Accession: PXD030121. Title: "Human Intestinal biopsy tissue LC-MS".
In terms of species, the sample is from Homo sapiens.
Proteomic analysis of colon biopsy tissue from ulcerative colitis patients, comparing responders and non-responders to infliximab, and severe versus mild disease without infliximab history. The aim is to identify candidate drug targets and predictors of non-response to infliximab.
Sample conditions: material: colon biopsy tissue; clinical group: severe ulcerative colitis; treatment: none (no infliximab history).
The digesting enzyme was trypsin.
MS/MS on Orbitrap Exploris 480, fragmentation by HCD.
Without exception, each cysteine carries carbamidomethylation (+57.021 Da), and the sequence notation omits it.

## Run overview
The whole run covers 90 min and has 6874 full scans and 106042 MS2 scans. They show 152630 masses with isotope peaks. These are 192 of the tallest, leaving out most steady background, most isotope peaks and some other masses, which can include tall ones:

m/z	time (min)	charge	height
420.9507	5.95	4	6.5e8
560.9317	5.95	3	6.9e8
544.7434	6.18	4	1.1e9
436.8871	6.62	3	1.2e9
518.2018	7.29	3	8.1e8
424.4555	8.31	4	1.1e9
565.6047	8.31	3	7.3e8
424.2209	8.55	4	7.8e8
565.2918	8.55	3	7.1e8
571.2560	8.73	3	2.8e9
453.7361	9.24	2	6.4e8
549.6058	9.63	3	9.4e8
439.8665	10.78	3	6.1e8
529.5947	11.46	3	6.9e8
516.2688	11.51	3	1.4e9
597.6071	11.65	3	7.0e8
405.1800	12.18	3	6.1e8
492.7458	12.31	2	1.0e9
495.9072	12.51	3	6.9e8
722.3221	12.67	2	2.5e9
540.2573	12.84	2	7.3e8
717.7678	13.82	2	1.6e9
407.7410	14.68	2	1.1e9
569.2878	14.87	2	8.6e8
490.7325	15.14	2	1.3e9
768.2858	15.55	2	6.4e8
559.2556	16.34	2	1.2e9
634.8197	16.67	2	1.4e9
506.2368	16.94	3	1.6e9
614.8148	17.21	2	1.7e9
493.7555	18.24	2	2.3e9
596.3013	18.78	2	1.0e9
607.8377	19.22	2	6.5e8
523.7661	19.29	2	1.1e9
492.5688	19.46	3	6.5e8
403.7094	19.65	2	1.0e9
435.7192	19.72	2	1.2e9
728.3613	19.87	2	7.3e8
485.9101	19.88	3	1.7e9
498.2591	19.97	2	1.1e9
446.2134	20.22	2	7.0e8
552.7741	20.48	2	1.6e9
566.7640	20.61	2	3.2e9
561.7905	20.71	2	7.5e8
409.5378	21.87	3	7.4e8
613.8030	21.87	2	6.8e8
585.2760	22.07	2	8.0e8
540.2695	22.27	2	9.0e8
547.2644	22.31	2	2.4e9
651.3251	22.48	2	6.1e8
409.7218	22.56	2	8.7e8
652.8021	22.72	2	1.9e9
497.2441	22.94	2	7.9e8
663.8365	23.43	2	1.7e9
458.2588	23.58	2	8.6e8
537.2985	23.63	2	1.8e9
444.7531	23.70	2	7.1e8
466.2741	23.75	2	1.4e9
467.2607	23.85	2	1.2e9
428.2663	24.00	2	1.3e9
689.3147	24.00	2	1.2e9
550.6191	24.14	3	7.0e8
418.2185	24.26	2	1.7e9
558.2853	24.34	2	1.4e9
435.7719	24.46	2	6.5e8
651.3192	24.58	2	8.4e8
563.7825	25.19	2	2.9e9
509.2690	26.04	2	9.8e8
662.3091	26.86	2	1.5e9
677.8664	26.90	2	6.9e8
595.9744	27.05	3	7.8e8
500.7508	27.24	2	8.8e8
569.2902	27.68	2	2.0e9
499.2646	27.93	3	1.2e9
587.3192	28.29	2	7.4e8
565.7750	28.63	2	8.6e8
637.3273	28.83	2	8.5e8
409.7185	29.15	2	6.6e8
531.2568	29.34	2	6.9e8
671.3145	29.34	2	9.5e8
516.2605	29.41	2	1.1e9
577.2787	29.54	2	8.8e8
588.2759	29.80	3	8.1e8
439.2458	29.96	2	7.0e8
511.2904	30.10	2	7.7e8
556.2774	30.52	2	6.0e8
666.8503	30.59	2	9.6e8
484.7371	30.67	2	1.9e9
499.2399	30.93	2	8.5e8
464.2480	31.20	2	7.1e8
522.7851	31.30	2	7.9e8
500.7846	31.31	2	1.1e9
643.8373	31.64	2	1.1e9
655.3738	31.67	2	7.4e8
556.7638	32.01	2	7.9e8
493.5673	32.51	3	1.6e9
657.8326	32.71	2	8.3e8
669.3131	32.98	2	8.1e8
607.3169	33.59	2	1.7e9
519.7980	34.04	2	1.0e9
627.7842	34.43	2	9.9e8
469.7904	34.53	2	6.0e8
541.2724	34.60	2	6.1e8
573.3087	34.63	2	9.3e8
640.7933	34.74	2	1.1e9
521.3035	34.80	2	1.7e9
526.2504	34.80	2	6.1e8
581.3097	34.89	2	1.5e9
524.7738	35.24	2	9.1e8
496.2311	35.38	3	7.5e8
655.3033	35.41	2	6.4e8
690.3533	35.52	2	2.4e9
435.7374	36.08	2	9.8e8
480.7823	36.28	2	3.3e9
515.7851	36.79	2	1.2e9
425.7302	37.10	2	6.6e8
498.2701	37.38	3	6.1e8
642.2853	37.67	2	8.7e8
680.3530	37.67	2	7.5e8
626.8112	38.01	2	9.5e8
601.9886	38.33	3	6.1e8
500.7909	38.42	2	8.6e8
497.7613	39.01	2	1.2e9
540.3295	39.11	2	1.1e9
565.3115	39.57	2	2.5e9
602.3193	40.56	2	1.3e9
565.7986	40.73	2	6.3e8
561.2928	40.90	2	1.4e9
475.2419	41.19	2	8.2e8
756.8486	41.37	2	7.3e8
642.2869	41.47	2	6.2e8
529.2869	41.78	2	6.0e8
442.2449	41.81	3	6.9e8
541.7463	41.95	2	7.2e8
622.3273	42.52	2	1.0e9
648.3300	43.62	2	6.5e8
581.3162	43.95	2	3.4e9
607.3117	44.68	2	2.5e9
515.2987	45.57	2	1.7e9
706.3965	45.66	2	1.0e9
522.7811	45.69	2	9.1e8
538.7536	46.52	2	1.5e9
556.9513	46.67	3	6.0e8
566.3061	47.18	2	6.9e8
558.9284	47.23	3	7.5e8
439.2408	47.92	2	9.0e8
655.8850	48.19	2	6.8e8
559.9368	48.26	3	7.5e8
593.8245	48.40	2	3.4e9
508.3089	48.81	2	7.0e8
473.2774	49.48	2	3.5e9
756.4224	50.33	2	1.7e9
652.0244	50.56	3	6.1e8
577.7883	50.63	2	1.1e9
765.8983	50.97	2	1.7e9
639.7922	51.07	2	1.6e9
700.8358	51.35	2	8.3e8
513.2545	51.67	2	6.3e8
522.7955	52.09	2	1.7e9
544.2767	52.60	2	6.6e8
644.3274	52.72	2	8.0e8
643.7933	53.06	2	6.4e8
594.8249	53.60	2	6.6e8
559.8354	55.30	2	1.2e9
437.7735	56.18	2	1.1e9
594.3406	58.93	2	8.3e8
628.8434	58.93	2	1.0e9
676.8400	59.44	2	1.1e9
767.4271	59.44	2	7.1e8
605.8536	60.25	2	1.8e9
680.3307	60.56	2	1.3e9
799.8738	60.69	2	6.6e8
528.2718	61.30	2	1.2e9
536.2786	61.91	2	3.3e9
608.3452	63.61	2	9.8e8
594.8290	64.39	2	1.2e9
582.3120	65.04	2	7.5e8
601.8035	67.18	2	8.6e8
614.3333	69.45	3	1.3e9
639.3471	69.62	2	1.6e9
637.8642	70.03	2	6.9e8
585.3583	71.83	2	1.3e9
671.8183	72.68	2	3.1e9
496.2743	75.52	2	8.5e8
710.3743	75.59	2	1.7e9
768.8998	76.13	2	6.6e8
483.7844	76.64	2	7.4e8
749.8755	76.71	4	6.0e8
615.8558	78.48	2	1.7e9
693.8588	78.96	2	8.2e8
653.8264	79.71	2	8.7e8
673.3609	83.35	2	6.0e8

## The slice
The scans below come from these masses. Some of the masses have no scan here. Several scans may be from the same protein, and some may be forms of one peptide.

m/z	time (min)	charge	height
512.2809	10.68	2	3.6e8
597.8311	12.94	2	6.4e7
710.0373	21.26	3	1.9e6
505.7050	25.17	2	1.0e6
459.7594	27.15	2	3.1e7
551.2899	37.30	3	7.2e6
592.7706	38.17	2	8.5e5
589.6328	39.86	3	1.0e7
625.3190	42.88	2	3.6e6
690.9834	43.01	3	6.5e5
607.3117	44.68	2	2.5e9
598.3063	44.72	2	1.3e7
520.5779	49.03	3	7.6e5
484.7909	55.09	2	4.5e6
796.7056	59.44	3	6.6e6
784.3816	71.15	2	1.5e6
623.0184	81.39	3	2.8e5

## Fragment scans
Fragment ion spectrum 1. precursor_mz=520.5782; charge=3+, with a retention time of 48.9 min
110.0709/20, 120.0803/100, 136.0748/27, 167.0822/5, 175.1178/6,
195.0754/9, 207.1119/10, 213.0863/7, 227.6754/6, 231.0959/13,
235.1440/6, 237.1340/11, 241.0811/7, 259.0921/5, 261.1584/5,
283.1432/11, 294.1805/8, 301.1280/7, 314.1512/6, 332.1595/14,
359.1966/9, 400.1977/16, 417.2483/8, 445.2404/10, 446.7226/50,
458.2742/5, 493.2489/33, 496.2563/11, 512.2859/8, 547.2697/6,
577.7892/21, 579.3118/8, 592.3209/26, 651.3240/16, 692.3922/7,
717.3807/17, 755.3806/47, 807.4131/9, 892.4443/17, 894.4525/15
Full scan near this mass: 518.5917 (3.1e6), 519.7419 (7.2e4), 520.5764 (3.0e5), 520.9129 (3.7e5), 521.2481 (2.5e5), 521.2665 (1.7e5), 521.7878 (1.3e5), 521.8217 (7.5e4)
Ranked matches: {"EEFYVHYVGFNR": "99%"}
From: Histone acetyltransferase KAT8 (KAT8, Q9H7Z6)
Marked peaks:
110.0709/20 Imm-H, 120.0803/100 Imm-F, 136.0748/27 Imm-Y, 167.0822/5 n/a, 175.1178/6 y1,
195.0754/9 n/a, 207.1119/10 n/a, 213.0863/7 n/a, 227.6754/6 n/a, 231.0959/13 a2,
235.1440/6 n/a, 237.1340/11 VH internal, 241.0811/7 b2-H2O, 259.0921/5 b2, 261.1584/5 n/a,
283.1432/11 n/a, 294.1805/8 n/a, 301.1280/7 HY internal, 314.1512/6 n/a, 332.1595/14 n/a,
359.1966/9 n/a, 400.1977/16 YVH internal, 417.2483/8 n/a, 445.2404/10 n/a, 446.7226/50 y7 2+,
458.2742/5 n/a, 493.2489/33 y4, 496.2563/11 y8 2+, 512.2859/8 n/a, 547.2697/6 n/a,
577.7892/21 y9 2+, 579.3118/8 n/a, 592.3209/26 y5, 651.3240/16 y10 2+, 692.3922/7 n/a,
717.3807/17 n/a, 755.3806/47 y6, 807.4131/9 n/a, 892.4443/17 y7, 894.4525/15 n/a

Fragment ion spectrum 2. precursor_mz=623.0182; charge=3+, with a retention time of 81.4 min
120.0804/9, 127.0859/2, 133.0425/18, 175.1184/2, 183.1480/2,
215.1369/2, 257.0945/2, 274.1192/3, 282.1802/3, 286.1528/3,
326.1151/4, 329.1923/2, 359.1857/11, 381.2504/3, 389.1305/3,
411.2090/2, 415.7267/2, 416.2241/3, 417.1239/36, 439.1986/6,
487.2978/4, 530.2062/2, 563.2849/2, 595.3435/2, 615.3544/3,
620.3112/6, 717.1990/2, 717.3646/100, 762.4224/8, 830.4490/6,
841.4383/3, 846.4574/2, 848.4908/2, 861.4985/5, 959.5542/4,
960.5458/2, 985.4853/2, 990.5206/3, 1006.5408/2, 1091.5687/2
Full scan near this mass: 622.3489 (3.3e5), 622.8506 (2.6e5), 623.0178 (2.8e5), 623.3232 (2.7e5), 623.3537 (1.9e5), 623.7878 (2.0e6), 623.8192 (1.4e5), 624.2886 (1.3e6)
Ranked matches: {"PLAVPLGQTEVFQALQR": "99%"}
From: THO complex subunit 6 (THOC6, Q86W42)
Marked peaks:
120.0804/9 Imm-F, 127.0859/2 n/a, 133.0425/18 n/a, 175.1184/2 y1, 183.1480/2 a2,
215.1369/2 n/a, 257.0945/2 n/a, 274.1192/3 n/a, 282.1802/3 b3, 286.1528/3 y2-NH3,
326.1151/4 n/a, 329.1923/2 n/a, 359.1857/11 n/a, 381.2504/3 b4, 389.1305/3 n/a,
411.2090/2 n/a, 415.7267/2 n/a, 416.2241/3 n/a, 417.1239/36 n/a, 439.1986/6 n/a,
487.2978/4 y4, 530.2062/2 n/a, 563.2849/2 n/a, 595.3435/2 n/a, 615.3544/3 y5,
620.3112/6 n/a, 717.1990/2 n/a, 717.3646/100 n/a, 762.4224/8 y6, 830.4490/6 n/a,
841.4383/3 n/a, 846.4574/2 n/a, 848.4908/2 n/a, 861.4985/5 y7, 959.5542/4 n/a,
960.5458/2 n/a, 985.4853/2 n/a, 990.5206/3 y8, 1006.5408/2 b10, 1091.5687/2 y9

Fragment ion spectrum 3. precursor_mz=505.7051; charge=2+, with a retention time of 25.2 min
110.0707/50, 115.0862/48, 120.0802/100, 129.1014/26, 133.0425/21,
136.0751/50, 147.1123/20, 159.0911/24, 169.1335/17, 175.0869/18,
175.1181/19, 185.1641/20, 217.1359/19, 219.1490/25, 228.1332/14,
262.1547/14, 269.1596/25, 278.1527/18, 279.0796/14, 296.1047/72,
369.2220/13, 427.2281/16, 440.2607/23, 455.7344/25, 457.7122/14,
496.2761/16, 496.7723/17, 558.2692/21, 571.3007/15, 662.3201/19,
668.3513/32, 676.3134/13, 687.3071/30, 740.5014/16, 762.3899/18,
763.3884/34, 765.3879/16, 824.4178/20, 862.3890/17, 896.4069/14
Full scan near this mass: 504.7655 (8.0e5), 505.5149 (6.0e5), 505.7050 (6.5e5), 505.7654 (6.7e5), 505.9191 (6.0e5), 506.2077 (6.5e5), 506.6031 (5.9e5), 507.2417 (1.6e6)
Ranked matches: {"CYEMASHL": "75%", "something unlisted": "25%"}
From: Profilin-1 (PFN1, P07737), if the peptide is right
Marked peaks:
110.0707/50 Imm-H, 115.0862/48 n/a, 120.0802/100 n/a, 129.1014/26 n/a, 133.0425/21 a1,
136.0751/50 Imm-Y, 147.1123/20 n/a, 159.0911/24 n/a, 169.1335/17 n/a, 175.0869/18 n/a,
175.1181/19 n/a, 185.1641/20 n/a, 217.1359/19 n/a, 219.1490/25 n/a, 228.1332/14 n/a,
262.1547/14 n/a, 269.1596/25 y2, 278.1527/18 n/a, 279.0796/14 n/a, 296.1047/72 a2,
369.2220/13 n/a, 427.2281/16 y4, 440.2607/23 n/a, 455.7344/25 n/a, 457.7122/14 n/a,
496.2761/16 n/a, 496.7723/17 n/a, 558.2692/21 y5, 571.3007/15 n/a, 662.3201/19 n/a,
668.3513/32 n/a, 676.3134/13 n/a, 687.3071/30 y6, 740.5014/16 n/a, 762.3899/18 n/a,
763.3884/34 n/a, 765.3879/16 n/a, 824.4178/20 n/a, 862.3890/17 n/a, 896.4069/14 n/a

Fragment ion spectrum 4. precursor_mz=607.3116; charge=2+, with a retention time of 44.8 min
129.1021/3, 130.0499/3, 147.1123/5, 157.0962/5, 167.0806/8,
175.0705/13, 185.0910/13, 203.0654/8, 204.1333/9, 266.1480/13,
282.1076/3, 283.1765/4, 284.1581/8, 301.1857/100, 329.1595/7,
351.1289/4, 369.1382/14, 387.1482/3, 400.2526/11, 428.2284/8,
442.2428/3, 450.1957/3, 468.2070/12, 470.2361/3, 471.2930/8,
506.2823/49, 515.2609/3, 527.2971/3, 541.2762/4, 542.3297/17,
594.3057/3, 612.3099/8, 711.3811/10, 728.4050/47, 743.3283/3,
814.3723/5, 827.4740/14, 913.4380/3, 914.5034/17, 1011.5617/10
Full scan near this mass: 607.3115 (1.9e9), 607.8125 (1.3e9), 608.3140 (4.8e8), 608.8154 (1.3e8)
Ranked matches: {"DSPSVWAAVPGK": "99%"}
From: Profilin-1 (PFN1, P07737)
Marked peaks:
129.1021/3 y1-H2O, 130.0499/3 n/a, 147.1123/5 y1, 157.0962/5 SP-CO internal, 167.0806/8 SP-H2O internal,
175.0705/13 a2, 185.0910/13 SP internal, 203.0654/8 b2, 204.1333/9 y2, 266.1480/13 n/a,
282.1076/3 b3-H2O, 283.1765/4 y3-H2O, 284.1581/8 y3-NH3, 301.1857/100 y3, 329.1595/7 WAA internal,
351.1289/4 n/a, 369.1382/14 b4-H2O, 387.1482/3 b4, 400.2526/11 y4, 428.2284/8 VWAA internal,
442.2428/3 n/a, 450.1957/3 n/a, 468.2070/12 b5-H2O, 470.2361/3 PSVW internal, 471.2930/8 y5,
506.2823/49 y10 2+, 515.2609/3 n/a, 527.2971/3 n/a, 541.2762/4 PSVWA internal, 542.3297/17 y6,
594.3057/3 n/a, 612.3099/8 PSVWAA internal, 711.3811/10 y7-NH3, 728.4050/47 y7, 743.3283/3 b7,
814.3723/5 b8, 827.4740/14 y8, 913.4380/3 b9, 914.5034/17 y9, 1011.5617/10 y10

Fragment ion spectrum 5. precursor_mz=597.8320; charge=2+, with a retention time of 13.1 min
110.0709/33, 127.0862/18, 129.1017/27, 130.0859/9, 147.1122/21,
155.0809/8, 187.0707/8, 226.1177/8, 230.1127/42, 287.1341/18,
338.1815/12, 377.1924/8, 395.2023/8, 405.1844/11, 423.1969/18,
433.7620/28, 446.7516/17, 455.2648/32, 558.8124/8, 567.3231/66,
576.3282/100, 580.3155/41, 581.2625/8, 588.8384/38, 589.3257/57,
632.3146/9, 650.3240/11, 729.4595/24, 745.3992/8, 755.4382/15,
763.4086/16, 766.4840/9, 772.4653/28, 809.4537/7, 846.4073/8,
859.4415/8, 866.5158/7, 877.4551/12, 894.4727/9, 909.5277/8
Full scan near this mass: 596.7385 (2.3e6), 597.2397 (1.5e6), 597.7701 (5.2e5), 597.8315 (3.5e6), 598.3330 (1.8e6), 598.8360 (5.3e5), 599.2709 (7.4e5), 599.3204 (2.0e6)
Ranked matches: {"EGVHGGLINK[Carbamyl]K": "90%"}
From: Profilin-1 (PFN1, P07737)
Marked peaks:
110.0709/33 Imm-H, 127.0862/18 n/a, 129.1017/27 y1-H2O, 130.0859/9 y1-NH3, 147.1122/21 y1,
155.0809/8 n/a, 187.0707/8 b2, 226.1177/8 n/a, 230.1127/42 n/a, 287.1341/18 n/a,
338.1815/12 n/a, 377.1924/8 n/a, 395.2023/8 a4, 405.1844/11 b4-H2O, 423.1969/18 b4,
433.7620/28 n/a, 446.7516/17 y8-NH3 2+, 455.2648/32 y8 2+, 558.8124/8 n/a, 567.3231/66 n/a,
576.3282/100 n/a, 580.3155/41 n/a, 581.2625/8 n/a, 588.8384/38 n/a, 589.3257/57 n/a,
632.3146/9 b7-H2O, 650.3240/11 b7, 729.4595/24 n/a, 745.3992/8 b8-H2O, 755.4382/15 y7-NH3,
763.4086/16 b8, 766.4840/9 n/a, 772.4653/28 y7, 809.4537/7 n/a, 846.4073/8 n/a,
859.4415/8 b9-H2O, 866.5158/7 n/a, 877.4551/12 b9, 894.4727/9 n/a, 909.5277/8 y8

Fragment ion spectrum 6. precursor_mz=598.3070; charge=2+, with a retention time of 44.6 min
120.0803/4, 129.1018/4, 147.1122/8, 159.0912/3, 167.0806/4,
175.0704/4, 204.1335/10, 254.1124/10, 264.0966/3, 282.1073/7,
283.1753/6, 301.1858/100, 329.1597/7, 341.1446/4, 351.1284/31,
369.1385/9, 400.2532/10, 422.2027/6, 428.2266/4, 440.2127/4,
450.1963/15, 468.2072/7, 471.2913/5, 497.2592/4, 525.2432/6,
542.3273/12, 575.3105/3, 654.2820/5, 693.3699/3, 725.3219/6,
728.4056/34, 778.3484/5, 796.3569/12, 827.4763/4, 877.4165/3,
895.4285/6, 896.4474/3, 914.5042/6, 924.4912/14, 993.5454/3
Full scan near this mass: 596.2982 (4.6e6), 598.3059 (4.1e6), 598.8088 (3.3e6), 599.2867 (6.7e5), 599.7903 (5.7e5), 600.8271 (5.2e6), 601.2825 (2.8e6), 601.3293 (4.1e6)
Ranked matches: {"D[Dehydrated]SPSVWAAVPGK": "50%", "DS[Dehydrated]PSVWAAVPGK": "40%", "something unlisted": "10%"}
From: Profilin-1 (PFN1, P07737)
Marked peaks for the first candidate:
120.0803/4 n/a, 129.1018/4 y1-H2O, 147.1122/8 y1, 159.0912/3 Imm-W, 167.0806/4 n/a,
175.0704/4 n/a, 204.1335/10 y2, 254.1124/10 a3, 264.0966/3 b3-H2O, 282.1073/7 b3,
283.1753/6 y3-H2O, 301.1858/100 y3, 329.1597/7 WAA internal, 341.1446/4 a4, 351.1284/31 b4-H2O,
369.1385/9 b4, 400.2532/10 y4, 422.2027/6 n/a, 428.2266/4 VWAA internal, 440.2127/4 a5,
450.1963/15 b5-H2O, 468.2072/7 b5, 471.2913/5 y5, 497.2592/4 n/a, 525.2432/6 n/a,
542.3273/12 y6, 575.3105/3 n/a, 654.2820/5 b6, 693.3699/3 n/a, 725.3219/6 b7,
728.4056/34 y7, 778.3484/5 b8-H2O, 796.3569/12 b8, 827.4763/4 y8, 877.4165/3 b9-H2O,
895.4285/6 b9, 896.4474/3 n/a, 914.5042/6 y9, 924.4912/14 n/a, 993.5454/3 y10-H2O

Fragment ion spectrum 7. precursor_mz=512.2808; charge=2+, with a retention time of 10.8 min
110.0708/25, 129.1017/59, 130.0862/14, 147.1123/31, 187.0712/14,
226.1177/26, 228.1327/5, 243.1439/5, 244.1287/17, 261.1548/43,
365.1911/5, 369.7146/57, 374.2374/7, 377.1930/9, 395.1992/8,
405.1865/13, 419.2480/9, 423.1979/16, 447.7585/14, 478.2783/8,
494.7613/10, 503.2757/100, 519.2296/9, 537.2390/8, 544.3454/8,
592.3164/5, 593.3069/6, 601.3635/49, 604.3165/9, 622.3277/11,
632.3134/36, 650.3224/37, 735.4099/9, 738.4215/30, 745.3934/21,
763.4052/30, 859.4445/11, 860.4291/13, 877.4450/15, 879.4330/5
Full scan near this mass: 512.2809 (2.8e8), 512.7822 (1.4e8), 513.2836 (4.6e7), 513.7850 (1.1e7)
Compared with scan 5, the neutral mass is about 171.10 Da lighter. The peaks in common include that scan's b2, b4, b7, b8, b9 and y1. Shifted by that mass, divided by the ion's charge: scan 5's y7 to 601.3635 (y6 here), y8 to 738.4215 (y7 here), y8 2+ to 369.7146 (y7 2+ here).
Ranked matches: {"EGVHGGLINK": "99%"}
From: Profilin-1 (PFN1, P07737)
Marked peaks:
110.0708/25 Imm-H, 129.1017/59 y1-H2O, 130.0862/14 y1-NH3, 147.1123/31 y1, 187.0712/14 b2,
226.1177/26 n/a, 228.1327/5 IN internal, 243.1439/5 y2-H2O, 244.1287/17 y2-NH3, 261.1548/43 y2,
365.1911/5 HGGL internal, 369.7146/57 y7 2+, 374.2374/7 y3, 377.1930/9 n/a, 395.1992/8 a4,
405.1865/13 b4-H2O, 419.2480/9 y8 2+, 423.1979/16 b4, 447.7585/14 y9 2+, 478.2783/8 n/a,
494.7613/10 n/a, 503.2757/100 precursor-H2O 2+, 519.2296/9 b6-H2O, 537.2390/8 b6, 544.3454/8 y5,
592.3164/5 n/a, 593.3069/6 n/a, 601.3635/49 y6, 604.3165/9 n/a, 622.3277/11 a7,
632.3134/36 b7-H2O, 650.3224/37 b7, 735.4099/9 a8, 738.4215/30 y7, 745.3934/21 b8-H2O,
763.4052/30 b8, 859.4445/11 b9-H2O, 860.4291/13 b9-NH3, 877.4450/15 b9, 879.4330/5 n/a

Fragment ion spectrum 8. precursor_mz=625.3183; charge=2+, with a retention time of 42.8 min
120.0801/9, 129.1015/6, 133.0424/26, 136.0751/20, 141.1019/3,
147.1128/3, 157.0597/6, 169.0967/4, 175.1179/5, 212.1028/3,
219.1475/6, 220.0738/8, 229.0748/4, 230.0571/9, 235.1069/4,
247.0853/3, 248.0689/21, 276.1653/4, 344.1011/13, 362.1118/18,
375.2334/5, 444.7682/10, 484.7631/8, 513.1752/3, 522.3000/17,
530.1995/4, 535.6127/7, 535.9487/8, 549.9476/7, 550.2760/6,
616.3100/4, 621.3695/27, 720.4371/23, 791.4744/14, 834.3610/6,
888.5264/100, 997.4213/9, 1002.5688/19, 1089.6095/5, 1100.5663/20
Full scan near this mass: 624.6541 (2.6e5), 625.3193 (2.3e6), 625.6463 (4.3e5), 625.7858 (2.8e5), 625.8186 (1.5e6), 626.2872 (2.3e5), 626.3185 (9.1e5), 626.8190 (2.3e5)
Ranked matches: {"CSNPAVVFVTR": "99%"}
From: C-C motif chemokine 5 (CCL5, P13501)
Marked peaks:
120.0801/9 Imm-F, 129.1015/6 n/a, 133.0424/26 a1, 136.0751/20 n/a, 141.1019/3 PA-CO internal,
147.1128/3 n/a, 157.0597/6 n/a, 169.0967/4 PA internal, 175.1179/5 y1, 212.1028/3 NP internal,
219.1475/6 n/a, 220.0738/8 a2, 229.0748/4 n/a, 230.0571/9 b2-H2O, 235.1069/4 n/a,
247.0853/3 n/a, 248.0689/21 b2, 276.1653/4 y2, 344.1011/13 b3-H2O, 362.1118/18 b3,
375.2334/5 y3, 444.7682/10 y8 2+, 484.7631/8 n/a, 513.1752/3 b5-NH3, 522.3000/17 y4,
530.1995/4 b5, 535.6127/7 n/a, 535.9487/8 n/a, 549.9476/7 n/a, 550.2760/6 n/a,
616.3100/4 precursor-H2O 2+, 621.3695/27 y5, 720.4371/23 y6, 791.4744/14 y7, 834.3610/6 n/a,
888.5264/100 y8, 997.4213/9 n/a, 1002.5688/19 y9, 1089.6095/5 y10, 1100.5663/20 n/a

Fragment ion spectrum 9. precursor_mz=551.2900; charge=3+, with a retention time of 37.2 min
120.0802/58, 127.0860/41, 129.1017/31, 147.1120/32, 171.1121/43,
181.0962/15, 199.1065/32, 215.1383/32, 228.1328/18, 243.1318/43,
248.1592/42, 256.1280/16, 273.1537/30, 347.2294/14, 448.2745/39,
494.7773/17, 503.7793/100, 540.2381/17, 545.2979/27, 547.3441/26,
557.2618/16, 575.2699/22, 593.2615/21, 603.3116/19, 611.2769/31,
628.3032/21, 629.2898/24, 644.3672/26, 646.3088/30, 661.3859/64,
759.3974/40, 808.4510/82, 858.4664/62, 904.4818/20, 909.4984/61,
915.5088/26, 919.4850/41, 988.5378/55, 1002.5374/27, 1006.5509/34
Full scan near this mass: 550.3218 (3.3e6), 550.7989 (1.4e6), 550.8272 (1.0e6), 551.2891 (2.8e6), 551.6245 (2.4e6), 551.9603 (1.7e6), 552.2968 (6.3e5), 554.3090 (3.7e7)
Ranked matches: {"TK[Carbamyl]STGGAPTFNVTVTK": "90%"}
From: Profilin-1 (PFN1, P07737)
Marked peaks:
120.0802/58 Imm-F, 127.0860/41 n/a, 129.1017/31 y1-H2O, 147.1120/32 y1, 171.1121/43 PT-CO internal,
181.0962/15 PT-H2O internal, 199.1065/32 PT internal, 215.1383/32 n/a, 228.1328/18 n/a, 243.1318/43 n/a,
248.1592/42 y2, 256.1280/16 b2-NH3, 273.1537/30 b2, 347.2294/14 y3, 448.2745/39 y4,
494.7773/17 y9-H2O 2+, 503.7793/100 y9 2+, 540.2381/17 n/a, 545.2979/27 n/a, 547.3441/26 y5,
557.2618/16 b6-H2O, 575.2699/22 b6, 593.2615/21 n/a, 603.3116/19 n/a, 611.2769/31 n/a,
628.3032/21 b7-H2O, 629.2898/24 b7-NH3, 644.3672/26 n/a, 646.3088/30 b7, 661.3859/64 y6,
759.3974/40 n/a, 808.4510/82 y7, 858.4664/62 n/a, 904.4818/20 n/a, 909.4984/61 y8,
915.5088/26 n/a, 919.4850/41 n/a, 988.5378/55 y9-H2O, 1002.5374/27 n/a, 1006.5509/34 y9

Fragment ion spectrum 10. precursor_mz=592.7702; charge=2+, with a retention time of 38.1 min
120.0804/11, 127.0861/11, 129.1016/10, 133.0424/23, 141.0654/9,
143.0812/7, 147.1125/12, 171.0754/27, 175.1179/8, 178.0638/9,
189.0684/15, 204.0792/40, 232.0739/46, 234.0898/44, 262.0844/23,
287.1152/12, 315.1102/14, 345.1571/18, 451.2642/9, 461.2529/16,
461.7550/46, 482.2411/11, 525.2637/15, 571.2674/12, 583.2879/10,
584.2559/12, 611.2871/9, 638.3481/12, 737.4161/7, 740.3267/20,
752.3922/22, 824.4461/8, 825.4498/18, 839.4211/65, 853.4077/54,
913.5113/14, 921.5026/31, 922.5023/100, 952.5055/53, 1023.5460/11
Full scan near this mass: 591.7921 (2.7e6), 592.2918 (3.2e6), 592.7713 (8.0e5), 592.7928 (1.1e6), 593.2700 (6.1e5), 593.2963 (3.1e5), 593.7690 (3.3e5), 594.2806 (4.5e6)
Ranked matches: {"CK[Carbamyl]LEEMGFK": "90%"}
From: Septin-11 (SEPTIN11, Q9NVA2) (or a close relative)
Marked peaks:
120.0804/11 Imm-F, 127.0861/11 n/a, 129.1016/10 y1-H2O, 133.0424/23 a1, 141.0654/9 n/a,
143.0812/7 n/a, 147.1125/12 y1, 171.0754/27 n/a, 175.1179/8 n/a, 178.0638/9 n/a,
189.0684/15 n/a, 204.0792/40 n/a, 232.0739/46 n/a, 234.0898/44 n/a, 262.0844/23 n/a,
287.1152/12 n/a, 315.1102/14 b2-NH3, 345.1571/18 n/a, 451.2642/9 n/a, 461.2529/16 n/a,
461.7550/46 n/a, 482.2411/11 y4, 525.2637/15 n/a, 571.2674/12 n/a, 583.2879/10 n/a,
584.2559/12 precursor-NH3 2+, 611.2871/9 y5, 638.3481/12 n/a, 737.4161/7 n/a, 740.3267/20 y6,
752.3922/22 n/a, 824.4461/8 n/a, 825.4498/18 n/a, 839.4211/65 n/a, 853.4077/54 y7,
913.5113/14 n/a, 921.5026/31 n/a, 922.5023/100 n/a, 952.5055/53 n/a, 1023.5460/11 n/a

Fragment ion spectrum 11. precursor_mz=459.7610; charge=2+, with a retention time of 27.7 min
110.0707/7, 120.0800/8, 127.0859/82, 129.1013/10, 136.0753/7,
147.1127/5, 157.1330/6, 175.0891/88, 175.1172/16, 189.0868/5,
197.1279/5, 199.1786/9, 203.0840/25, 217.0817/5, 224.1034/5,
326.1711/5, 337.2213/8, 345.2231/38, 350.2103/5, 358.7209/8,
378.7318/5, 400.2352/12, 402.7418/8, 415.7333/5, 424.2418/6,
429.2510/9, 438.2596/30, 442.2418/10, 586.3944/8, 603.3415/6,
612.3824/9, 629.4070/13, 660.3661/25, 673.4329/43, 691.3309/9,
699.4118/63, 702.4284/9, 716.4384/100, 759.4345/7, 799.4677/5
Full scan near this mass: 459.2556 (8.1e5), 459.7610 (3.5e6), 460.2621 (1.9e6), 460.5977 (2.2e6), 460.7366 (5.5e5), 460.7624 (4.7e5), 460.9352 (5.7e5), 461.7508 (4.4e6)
Ranked matches: {"AMSK[Carbamyl]LGLR": "85%", "something unlisted": "15%"}
From: Nascent polypeptide-associated complex subunit alpha (NACA, Q13765) (or a close relative)
Marked peaks:
110.0707/7 n/a, 120.0800/8 n/a, 127.0859/82 n/a, 129.1013/10 n/a, 136.0753/7 n/a,
147.1127/5 n/a, 157.1330/6 n/a, 175.0891/88 a2, 175.1172/16 y1, 189.0868/5 n/a,
197.1279/5 n/a, 199.1786/9 n/a, 203.0840/25 b2, 217.0817/5 n/a, 224.1034/5 n/a,
326.1711/5 n/a, 337.2213/8 n/a, 345.2231/38 y3, 350.2103/5 y6-NH3 2+, 358.7209/8 y6 2+,
378.7318/5 n/a, 400.2352/12 n/a, 402.7418/8 n/a, 415.7333/5 y7-NH3 2+, 424.2418/6 y7 2+,
429.2510/9 n/a, 438.2596/30 n/a, 442.2418/10 n/a, 586.3944/8 n/a, 603.3415/6 n/a,
612.3824/9 y5-NH3, 629.4070/13 y5, 660.3661/25 n/a, 673.4329/43 n/a, 691.3309/9 n/a,
699.4118/63 y6-NH3, 702.4284/9 n/a, 716.4384/100 y6, 759.4345/7 n/a, 799.4677/5 n/a

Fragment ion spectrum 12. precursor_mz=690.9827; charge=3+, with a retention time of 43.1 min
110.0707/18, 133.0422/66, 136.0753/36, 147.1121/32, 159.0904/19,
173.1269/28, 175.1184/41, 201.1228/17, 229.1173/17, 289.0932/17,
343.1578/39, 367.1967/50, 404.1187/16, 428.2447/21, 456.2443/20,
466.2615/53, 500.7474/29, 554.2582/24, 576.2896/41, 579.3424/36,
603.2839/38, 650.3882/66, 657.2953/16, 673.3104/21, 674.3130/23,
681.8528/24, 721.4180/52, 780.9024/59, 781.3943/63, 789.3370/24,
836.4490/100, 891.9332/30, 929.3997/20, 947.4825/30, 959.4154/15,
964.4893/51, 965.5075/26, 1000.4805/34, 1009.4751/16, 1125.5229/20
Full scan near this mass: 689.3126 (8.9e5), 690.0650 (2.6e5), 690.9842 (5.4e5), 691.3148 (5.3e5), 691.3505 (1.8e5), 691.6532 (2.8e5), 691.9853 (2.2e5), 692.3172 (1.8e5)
Ranked matches: {"IDNLM[Oxidation]ADGTCQDAAIVGYK": "99%"}
From: Profilin-1 (PFN1, P07737)
Marked peaks:
110.0707/18 n/a, 133.0422/66 Imm-C(cam), 136.0753/36 Imm-Y, 147.1121/32 y1, 159.0904/19 n/a,
173.1269/28 n/a, 175.1184/41 n/a, 201.1228/17 a2, 229.1173/17 b2, 289.0932/17 CQ internal,
343.1578/39 b3, 367.1967/50 y3, 404.1187/16 CQD internal, 428.2447/21 n/a, 456.2443/20 b4,
466.2615/53 y4, 500.7474/29 n/a, 554.2582/24 y10-NH3 2+, 576.2896/41 n/a, 579.3424/36 y5,
603.2839/38 b5, 650.3882/66 y6, 657.2953/16 b6-NH3, 673.3104/21 n/a, 674.3130/23 b6,
681.8528/24 n/a, 721.4180/52 y7, 780.9024/59 n/a, 781.3943/63 n/a, 789.3370/24 b7,
836.4490/100 y8, 891.9332/30 n/a, 929.3997/20 b9-H2O, 947.4825/30 y9-NH3, 959.4154/15 n/a,
964.4893/51 n/a, 965.5075/26 n/a, 1000.4805/34 n/a, 1009.4751/16 n/a, 1125.5229/20 n/a

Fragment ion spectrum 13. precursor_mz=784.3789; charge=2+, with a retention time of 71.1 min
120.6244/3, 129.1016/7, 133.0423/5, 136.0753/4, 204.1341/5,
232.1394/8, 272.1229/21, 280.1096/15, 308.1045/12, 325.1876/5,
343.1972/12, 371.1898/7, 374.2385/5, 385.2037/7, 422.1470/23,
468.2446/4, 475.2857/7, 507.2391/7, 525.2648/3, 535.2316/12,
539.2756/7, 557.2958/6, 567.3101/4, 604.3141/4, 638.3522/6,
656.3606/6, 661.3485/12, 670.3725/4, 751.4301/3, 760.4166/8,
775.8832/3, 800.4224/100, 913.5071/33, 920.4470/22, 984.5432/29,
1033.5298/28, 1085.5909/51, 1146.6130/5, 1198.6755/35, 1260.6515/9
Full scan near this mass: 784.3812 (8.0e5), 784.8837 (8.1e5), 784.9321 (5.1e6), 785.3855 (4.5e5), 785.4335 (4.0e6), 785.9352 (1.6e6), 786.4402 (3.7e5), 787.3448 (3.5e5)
Ranked matches: {"CFNILCVGETGLGK": "50%", "CFNILCVGETGIGK": "50%"}
From: Septin-11 (SEPTIN11, Q9NVA2) (or a close relative)
Marked peaks for the first candidate:
120.6244/3 n/a, 129.1016/7 y1-H2O, 133.0423/5 a1, 136.0753/4 n/a, 204.1341/5 y2,
232.1394/8 n/a, 272.1229/21 n/a, 280.1096/15 a2, 308.1045/12 b2, 325.1876/5 n/a,
343.1972/12 n/a, 371.1898/7 n/a, 374.2385/5 y4, 385.2037/7 n/a, 422.1470/23 b3,
468.2446/4 n/a, 475.2857/7 y5, 507.2391/7 a4, 525.2648/3 n/a, 535.2316/12 b4,
539.2756/7 n/a, 557.2958/6 n/a, 567.3101/4 n/a, 604.3141/4 n/a, 638.3522/6 n/a,
656.3606/6 n/a, 661.3485/12 y7, 670.3725/4 n/a, 751.4301/3 n/a, 760.4166/8 y8,
775.8832/3 n/a, 800.4224/100 n/a, 913.5071/33 n/a, 920.4470/22 y9, 984.5432/29 n/a,
1033.5298/28 y10, 1085.5909/51 n/a, 1146.6130/5 y11, 1198.6755/35 n/a, 1260.6515/9 y12

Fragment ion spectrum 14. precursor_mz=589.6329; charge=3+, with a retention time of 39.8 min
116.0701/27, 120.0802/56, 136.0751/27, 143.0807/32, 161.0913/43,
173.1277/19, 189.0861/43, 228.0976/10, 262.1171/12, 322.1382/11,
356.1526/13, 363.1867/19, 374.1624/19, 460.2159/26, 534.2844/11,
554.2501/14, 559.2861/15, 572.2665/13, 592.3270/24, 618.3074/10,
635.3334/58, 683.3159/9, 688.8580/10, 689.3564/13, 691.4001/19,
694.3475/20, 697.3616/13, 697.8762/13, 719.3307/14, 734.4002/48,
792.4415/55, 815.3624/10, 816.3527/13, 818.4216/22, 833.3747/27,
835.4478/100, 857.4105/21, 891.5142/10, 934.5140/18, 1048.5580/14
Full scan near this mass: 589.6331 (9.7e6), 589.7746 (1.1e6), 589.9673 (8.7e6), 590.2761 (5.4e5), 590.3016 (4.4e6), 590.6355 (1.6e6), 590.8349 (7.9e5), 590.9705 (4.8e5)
Ranked matches: {"STGGAPTFNVTVTK[Carbamyl]TDK": "90%"}
From: Profilin-1 (PFN1, P07737)
Marked peaks:
116.0701/27 n/a, 120.0802/56 Imm-F, 136.0751/27 n/a, 143.0807/32 n/a, 161.0913/43 a2,
173.1277/19 n/a, 189.0861/43 b2, 228.0976/10 b3-H2O, 262.1171/12 FN internal, 322.1382/11 n/a,
356.1526/13 b5-H2O, 363.1867/19 y3, 374.1624/19 b5, 460.2159/26 PTFN internal, 534.2844/11 y4,
554.2501/14 b7-H2O, 559.2861/15 PTFNV internal, 572.2665/13 b7, 592.3270/24 n/a, 618.3074/10 y5-NH3,
635.3334/58 y5, 683.3159/9 n/a, 688.8580/10 y12-NH3 2+, 689.3564/13 y12-NH3 2+ M+1, 691.4001/19 n/a,
694.3475/20 b14-NH3 2+, 697.3616/13 y12 2+, 697.8762/13 n/a, 719.3307/14 b8, 734.4002/48 y6,
792.4415/55 n/a, 815.3624/10 b9-H2O, 816.3527/13 b9-NH3, 818.4216/22 y7-NH3, 833.3747/27 b9,
835.4478/100 y7, 857.4105/21 n/a, 891.5142/10 n/a, 934.5140/18 y8, 1048.5580/14 y9

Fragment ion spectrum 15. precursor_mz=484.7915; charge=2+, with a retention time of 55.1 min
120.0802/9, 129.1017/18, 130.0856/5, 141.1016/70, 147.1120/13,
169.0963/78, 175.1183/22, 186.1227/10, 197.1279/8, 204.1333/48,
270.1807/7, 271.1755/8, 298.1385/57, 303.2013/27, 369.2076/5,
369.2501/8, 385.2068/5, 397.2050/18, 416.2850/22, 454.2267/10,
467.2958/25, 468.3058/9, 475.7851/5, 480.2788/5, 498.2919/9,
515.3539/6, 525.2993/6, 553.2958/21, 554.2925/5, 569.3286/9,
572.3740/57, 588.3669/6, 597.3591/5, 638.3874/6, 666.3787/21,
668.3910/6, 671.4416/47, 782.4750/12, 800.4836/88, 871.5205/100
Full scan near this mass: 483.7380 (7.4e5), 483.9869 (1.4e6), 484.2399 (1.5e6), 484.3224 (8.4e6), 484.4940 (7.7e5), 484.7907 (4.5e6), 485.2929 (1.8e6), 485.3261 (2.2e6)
Ranked matches: {"PAEVGVLVGK": "99%"}
From: Profilin-1 (PFN1, P07737)
Marked peaks:
120.0802/9 n/a, 129.1017/18 y1-H2O, 130.0856/5 y1-NH3, 141.1016/70 a2, 147.1120/13 y1,
169.0963/78 b2, 175.1183/22 n/a, 186.1227/10 y2-H2O, 197.1279/8 n/a, 204.1333/48 y2,
270.1807/7 GVL internal, 271.1755/8 n/a, 298.1385/57 b3, 303.2013/27 y3, 369.2076/5 n/a,
369.2501/8 VGVL internal, 385.2068/5 EVGV internal, 397.2050/18 b4, 416.2850/22 y4, 454.2267/10 b5,
467.2958/25 n/a, 468.3058/9 n/a, 475.7851/5 precursor-H2O 2+, 480.2788/5 n/a, 498.2919/9 n/a,
515.3539/6 y5, 525.2993/6 a6, 553.2958/21 b6, 554.2925/5 n/a, 569.3286/9 n/a,
572.3740/57 y6, 588.3669/6 n/a, 597.3591/5 n/a, 638.3874/6 a7, 666.3787/21 b7,
668.3910/6 n/a, 671.4416/47 y7, 782.4750/12 y8-H2O, 800.4836/88 y8, 871.5205/100 y9

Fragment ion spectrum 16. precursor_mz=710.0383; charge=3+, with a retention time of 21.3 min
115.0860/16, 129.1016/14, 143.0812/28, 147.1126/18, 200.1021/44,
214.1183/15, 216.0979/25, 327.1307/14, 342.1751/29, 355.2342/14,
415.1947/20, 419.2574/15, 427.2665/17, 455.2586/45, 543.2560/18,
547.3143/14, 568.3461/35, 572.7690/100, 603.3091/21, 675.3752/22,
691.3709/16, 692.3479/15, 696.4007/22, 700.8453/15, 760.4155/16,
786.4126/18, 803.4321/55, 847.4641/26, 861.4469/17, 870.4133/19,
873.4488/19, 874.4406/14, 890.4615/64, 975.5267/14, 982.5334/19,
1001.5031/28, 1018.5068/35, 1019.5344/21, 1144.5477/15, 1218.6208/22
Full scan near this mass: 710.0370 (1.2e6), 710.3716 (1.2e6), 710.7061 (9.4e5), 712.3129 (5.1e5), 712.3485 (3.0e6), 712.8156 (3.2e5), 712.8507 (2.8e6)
Ranked matches: {"AAAQLLQSQAQQSGAQQTK[Carbamyl]K": "90%"}
From: Septin-11 (SEPTIN11, Q9NVA2)
Marked peaks:
115.0860/16 a2, 129.1016/14 y1-H2O, 143.0812/28 b2, 147.1126/18 y1, 200.1021/44 AQ internal,
214.1183/15 b3, 216.0979/25 QS internal, 327.1307/14 n/a, 342.1751/29 b4, 355.2342/14 QLL internal,
415.1947/20 QSQA internal, 419.2574/15 y3, 427.2665/17 a5, 455.2586/45 b5, 543.2560/18 n/a,
547.3143/14 y4, 568.3461/35 b6, 572.7690/100 n/a, 603.3091/21 n/a, 675.3752/22 y5,
691.3709/16 n/a, 692.3479/15 n/a, 696.4007/22 b7, 700.8453/15 n/a, 760.4155/16 n/a,
786.4126/18 y7-NH3, 803.4321/55 y7, 847.4641/26 n/a, 861.4469/17 n/a, 870.4133/19 n/a,
873.4488/19 y8-NH3, 874.4406/14 n/a, 890.4615/64 y8, 975.5267/14 n/a, 982.5334/19 b10,
1001.5031/28 y9-NH3, 1018.5068/35 n/a, 1019.5344/21 n/a, 1144.5477/15 n/a, 1218.6208/22 n/a

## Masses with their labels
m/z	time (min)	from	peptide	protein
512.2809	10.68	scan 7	EGVHGGLINK	PFN1
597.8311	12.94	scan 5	EGVHGGLINK[Carbamyl]K	PFN1
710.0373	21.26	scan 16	AAAQLLQSQAQQSGAQQTK[Carbamyl]K	SEPTIN11
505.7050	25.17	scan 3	CYEMASHL (uncertain)	PFN1, if the peptide is right
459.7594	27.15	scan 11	AMSK[Carbamyl]LGLR	NACA (or a close relative)
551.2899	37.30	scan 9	TK[Carbamyl]STGGAPTFNVTVTK	PFN1
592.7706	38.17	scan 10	CK[Carbamyl]LEEMGFK	SEPTIN11 (or a close relative)
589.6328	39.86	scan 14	STGGAPTFNVTVTK[Carbamyl]TDK	PFN1
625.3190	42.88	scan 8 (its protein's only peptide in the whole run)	CSNPAVVFVTR	CCL5 (rests on one peptide)
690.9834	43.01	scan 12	IDNLM[Oxidation]ADGTCQDAAIVGYK	PFN1
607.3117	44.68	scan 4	DSPSVWAAVPGK	PFN1
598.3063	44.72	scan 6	D[Dehydrated]SPSVWAAVPGK (site uncertain)	PFN1
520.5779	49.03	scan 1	EEFYVHYVGFNR	KAT8
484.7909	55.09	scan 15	PAEVGVLVGK	PFN1
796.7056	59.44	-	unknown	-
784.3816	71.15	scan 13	CFNILCVGETGLGK (I or L uncertain)	SEPTIN11 (or a close relative)
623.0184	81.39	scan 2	PLAVPLGQTEVFQALQR	THOC6

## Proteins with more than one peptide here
- Scans 4, 5, 6, 7, 9, 12, 14 and 15: 7 peptides of Profilin-1 (PFN1, P07737). These scans cover residues 8-38, 45-54, 90-108 and 117-127 of its 140 residues. Scan 3 may belong here too.
- Scans 10, 13 and 16: 3 peptides of Septin-11 (SEPTIN11, Q9NVA2). These scans cover residues 41-54, 300-308 and 400-419 of its 429 residues. 2 of the peptides could also come from a close relative.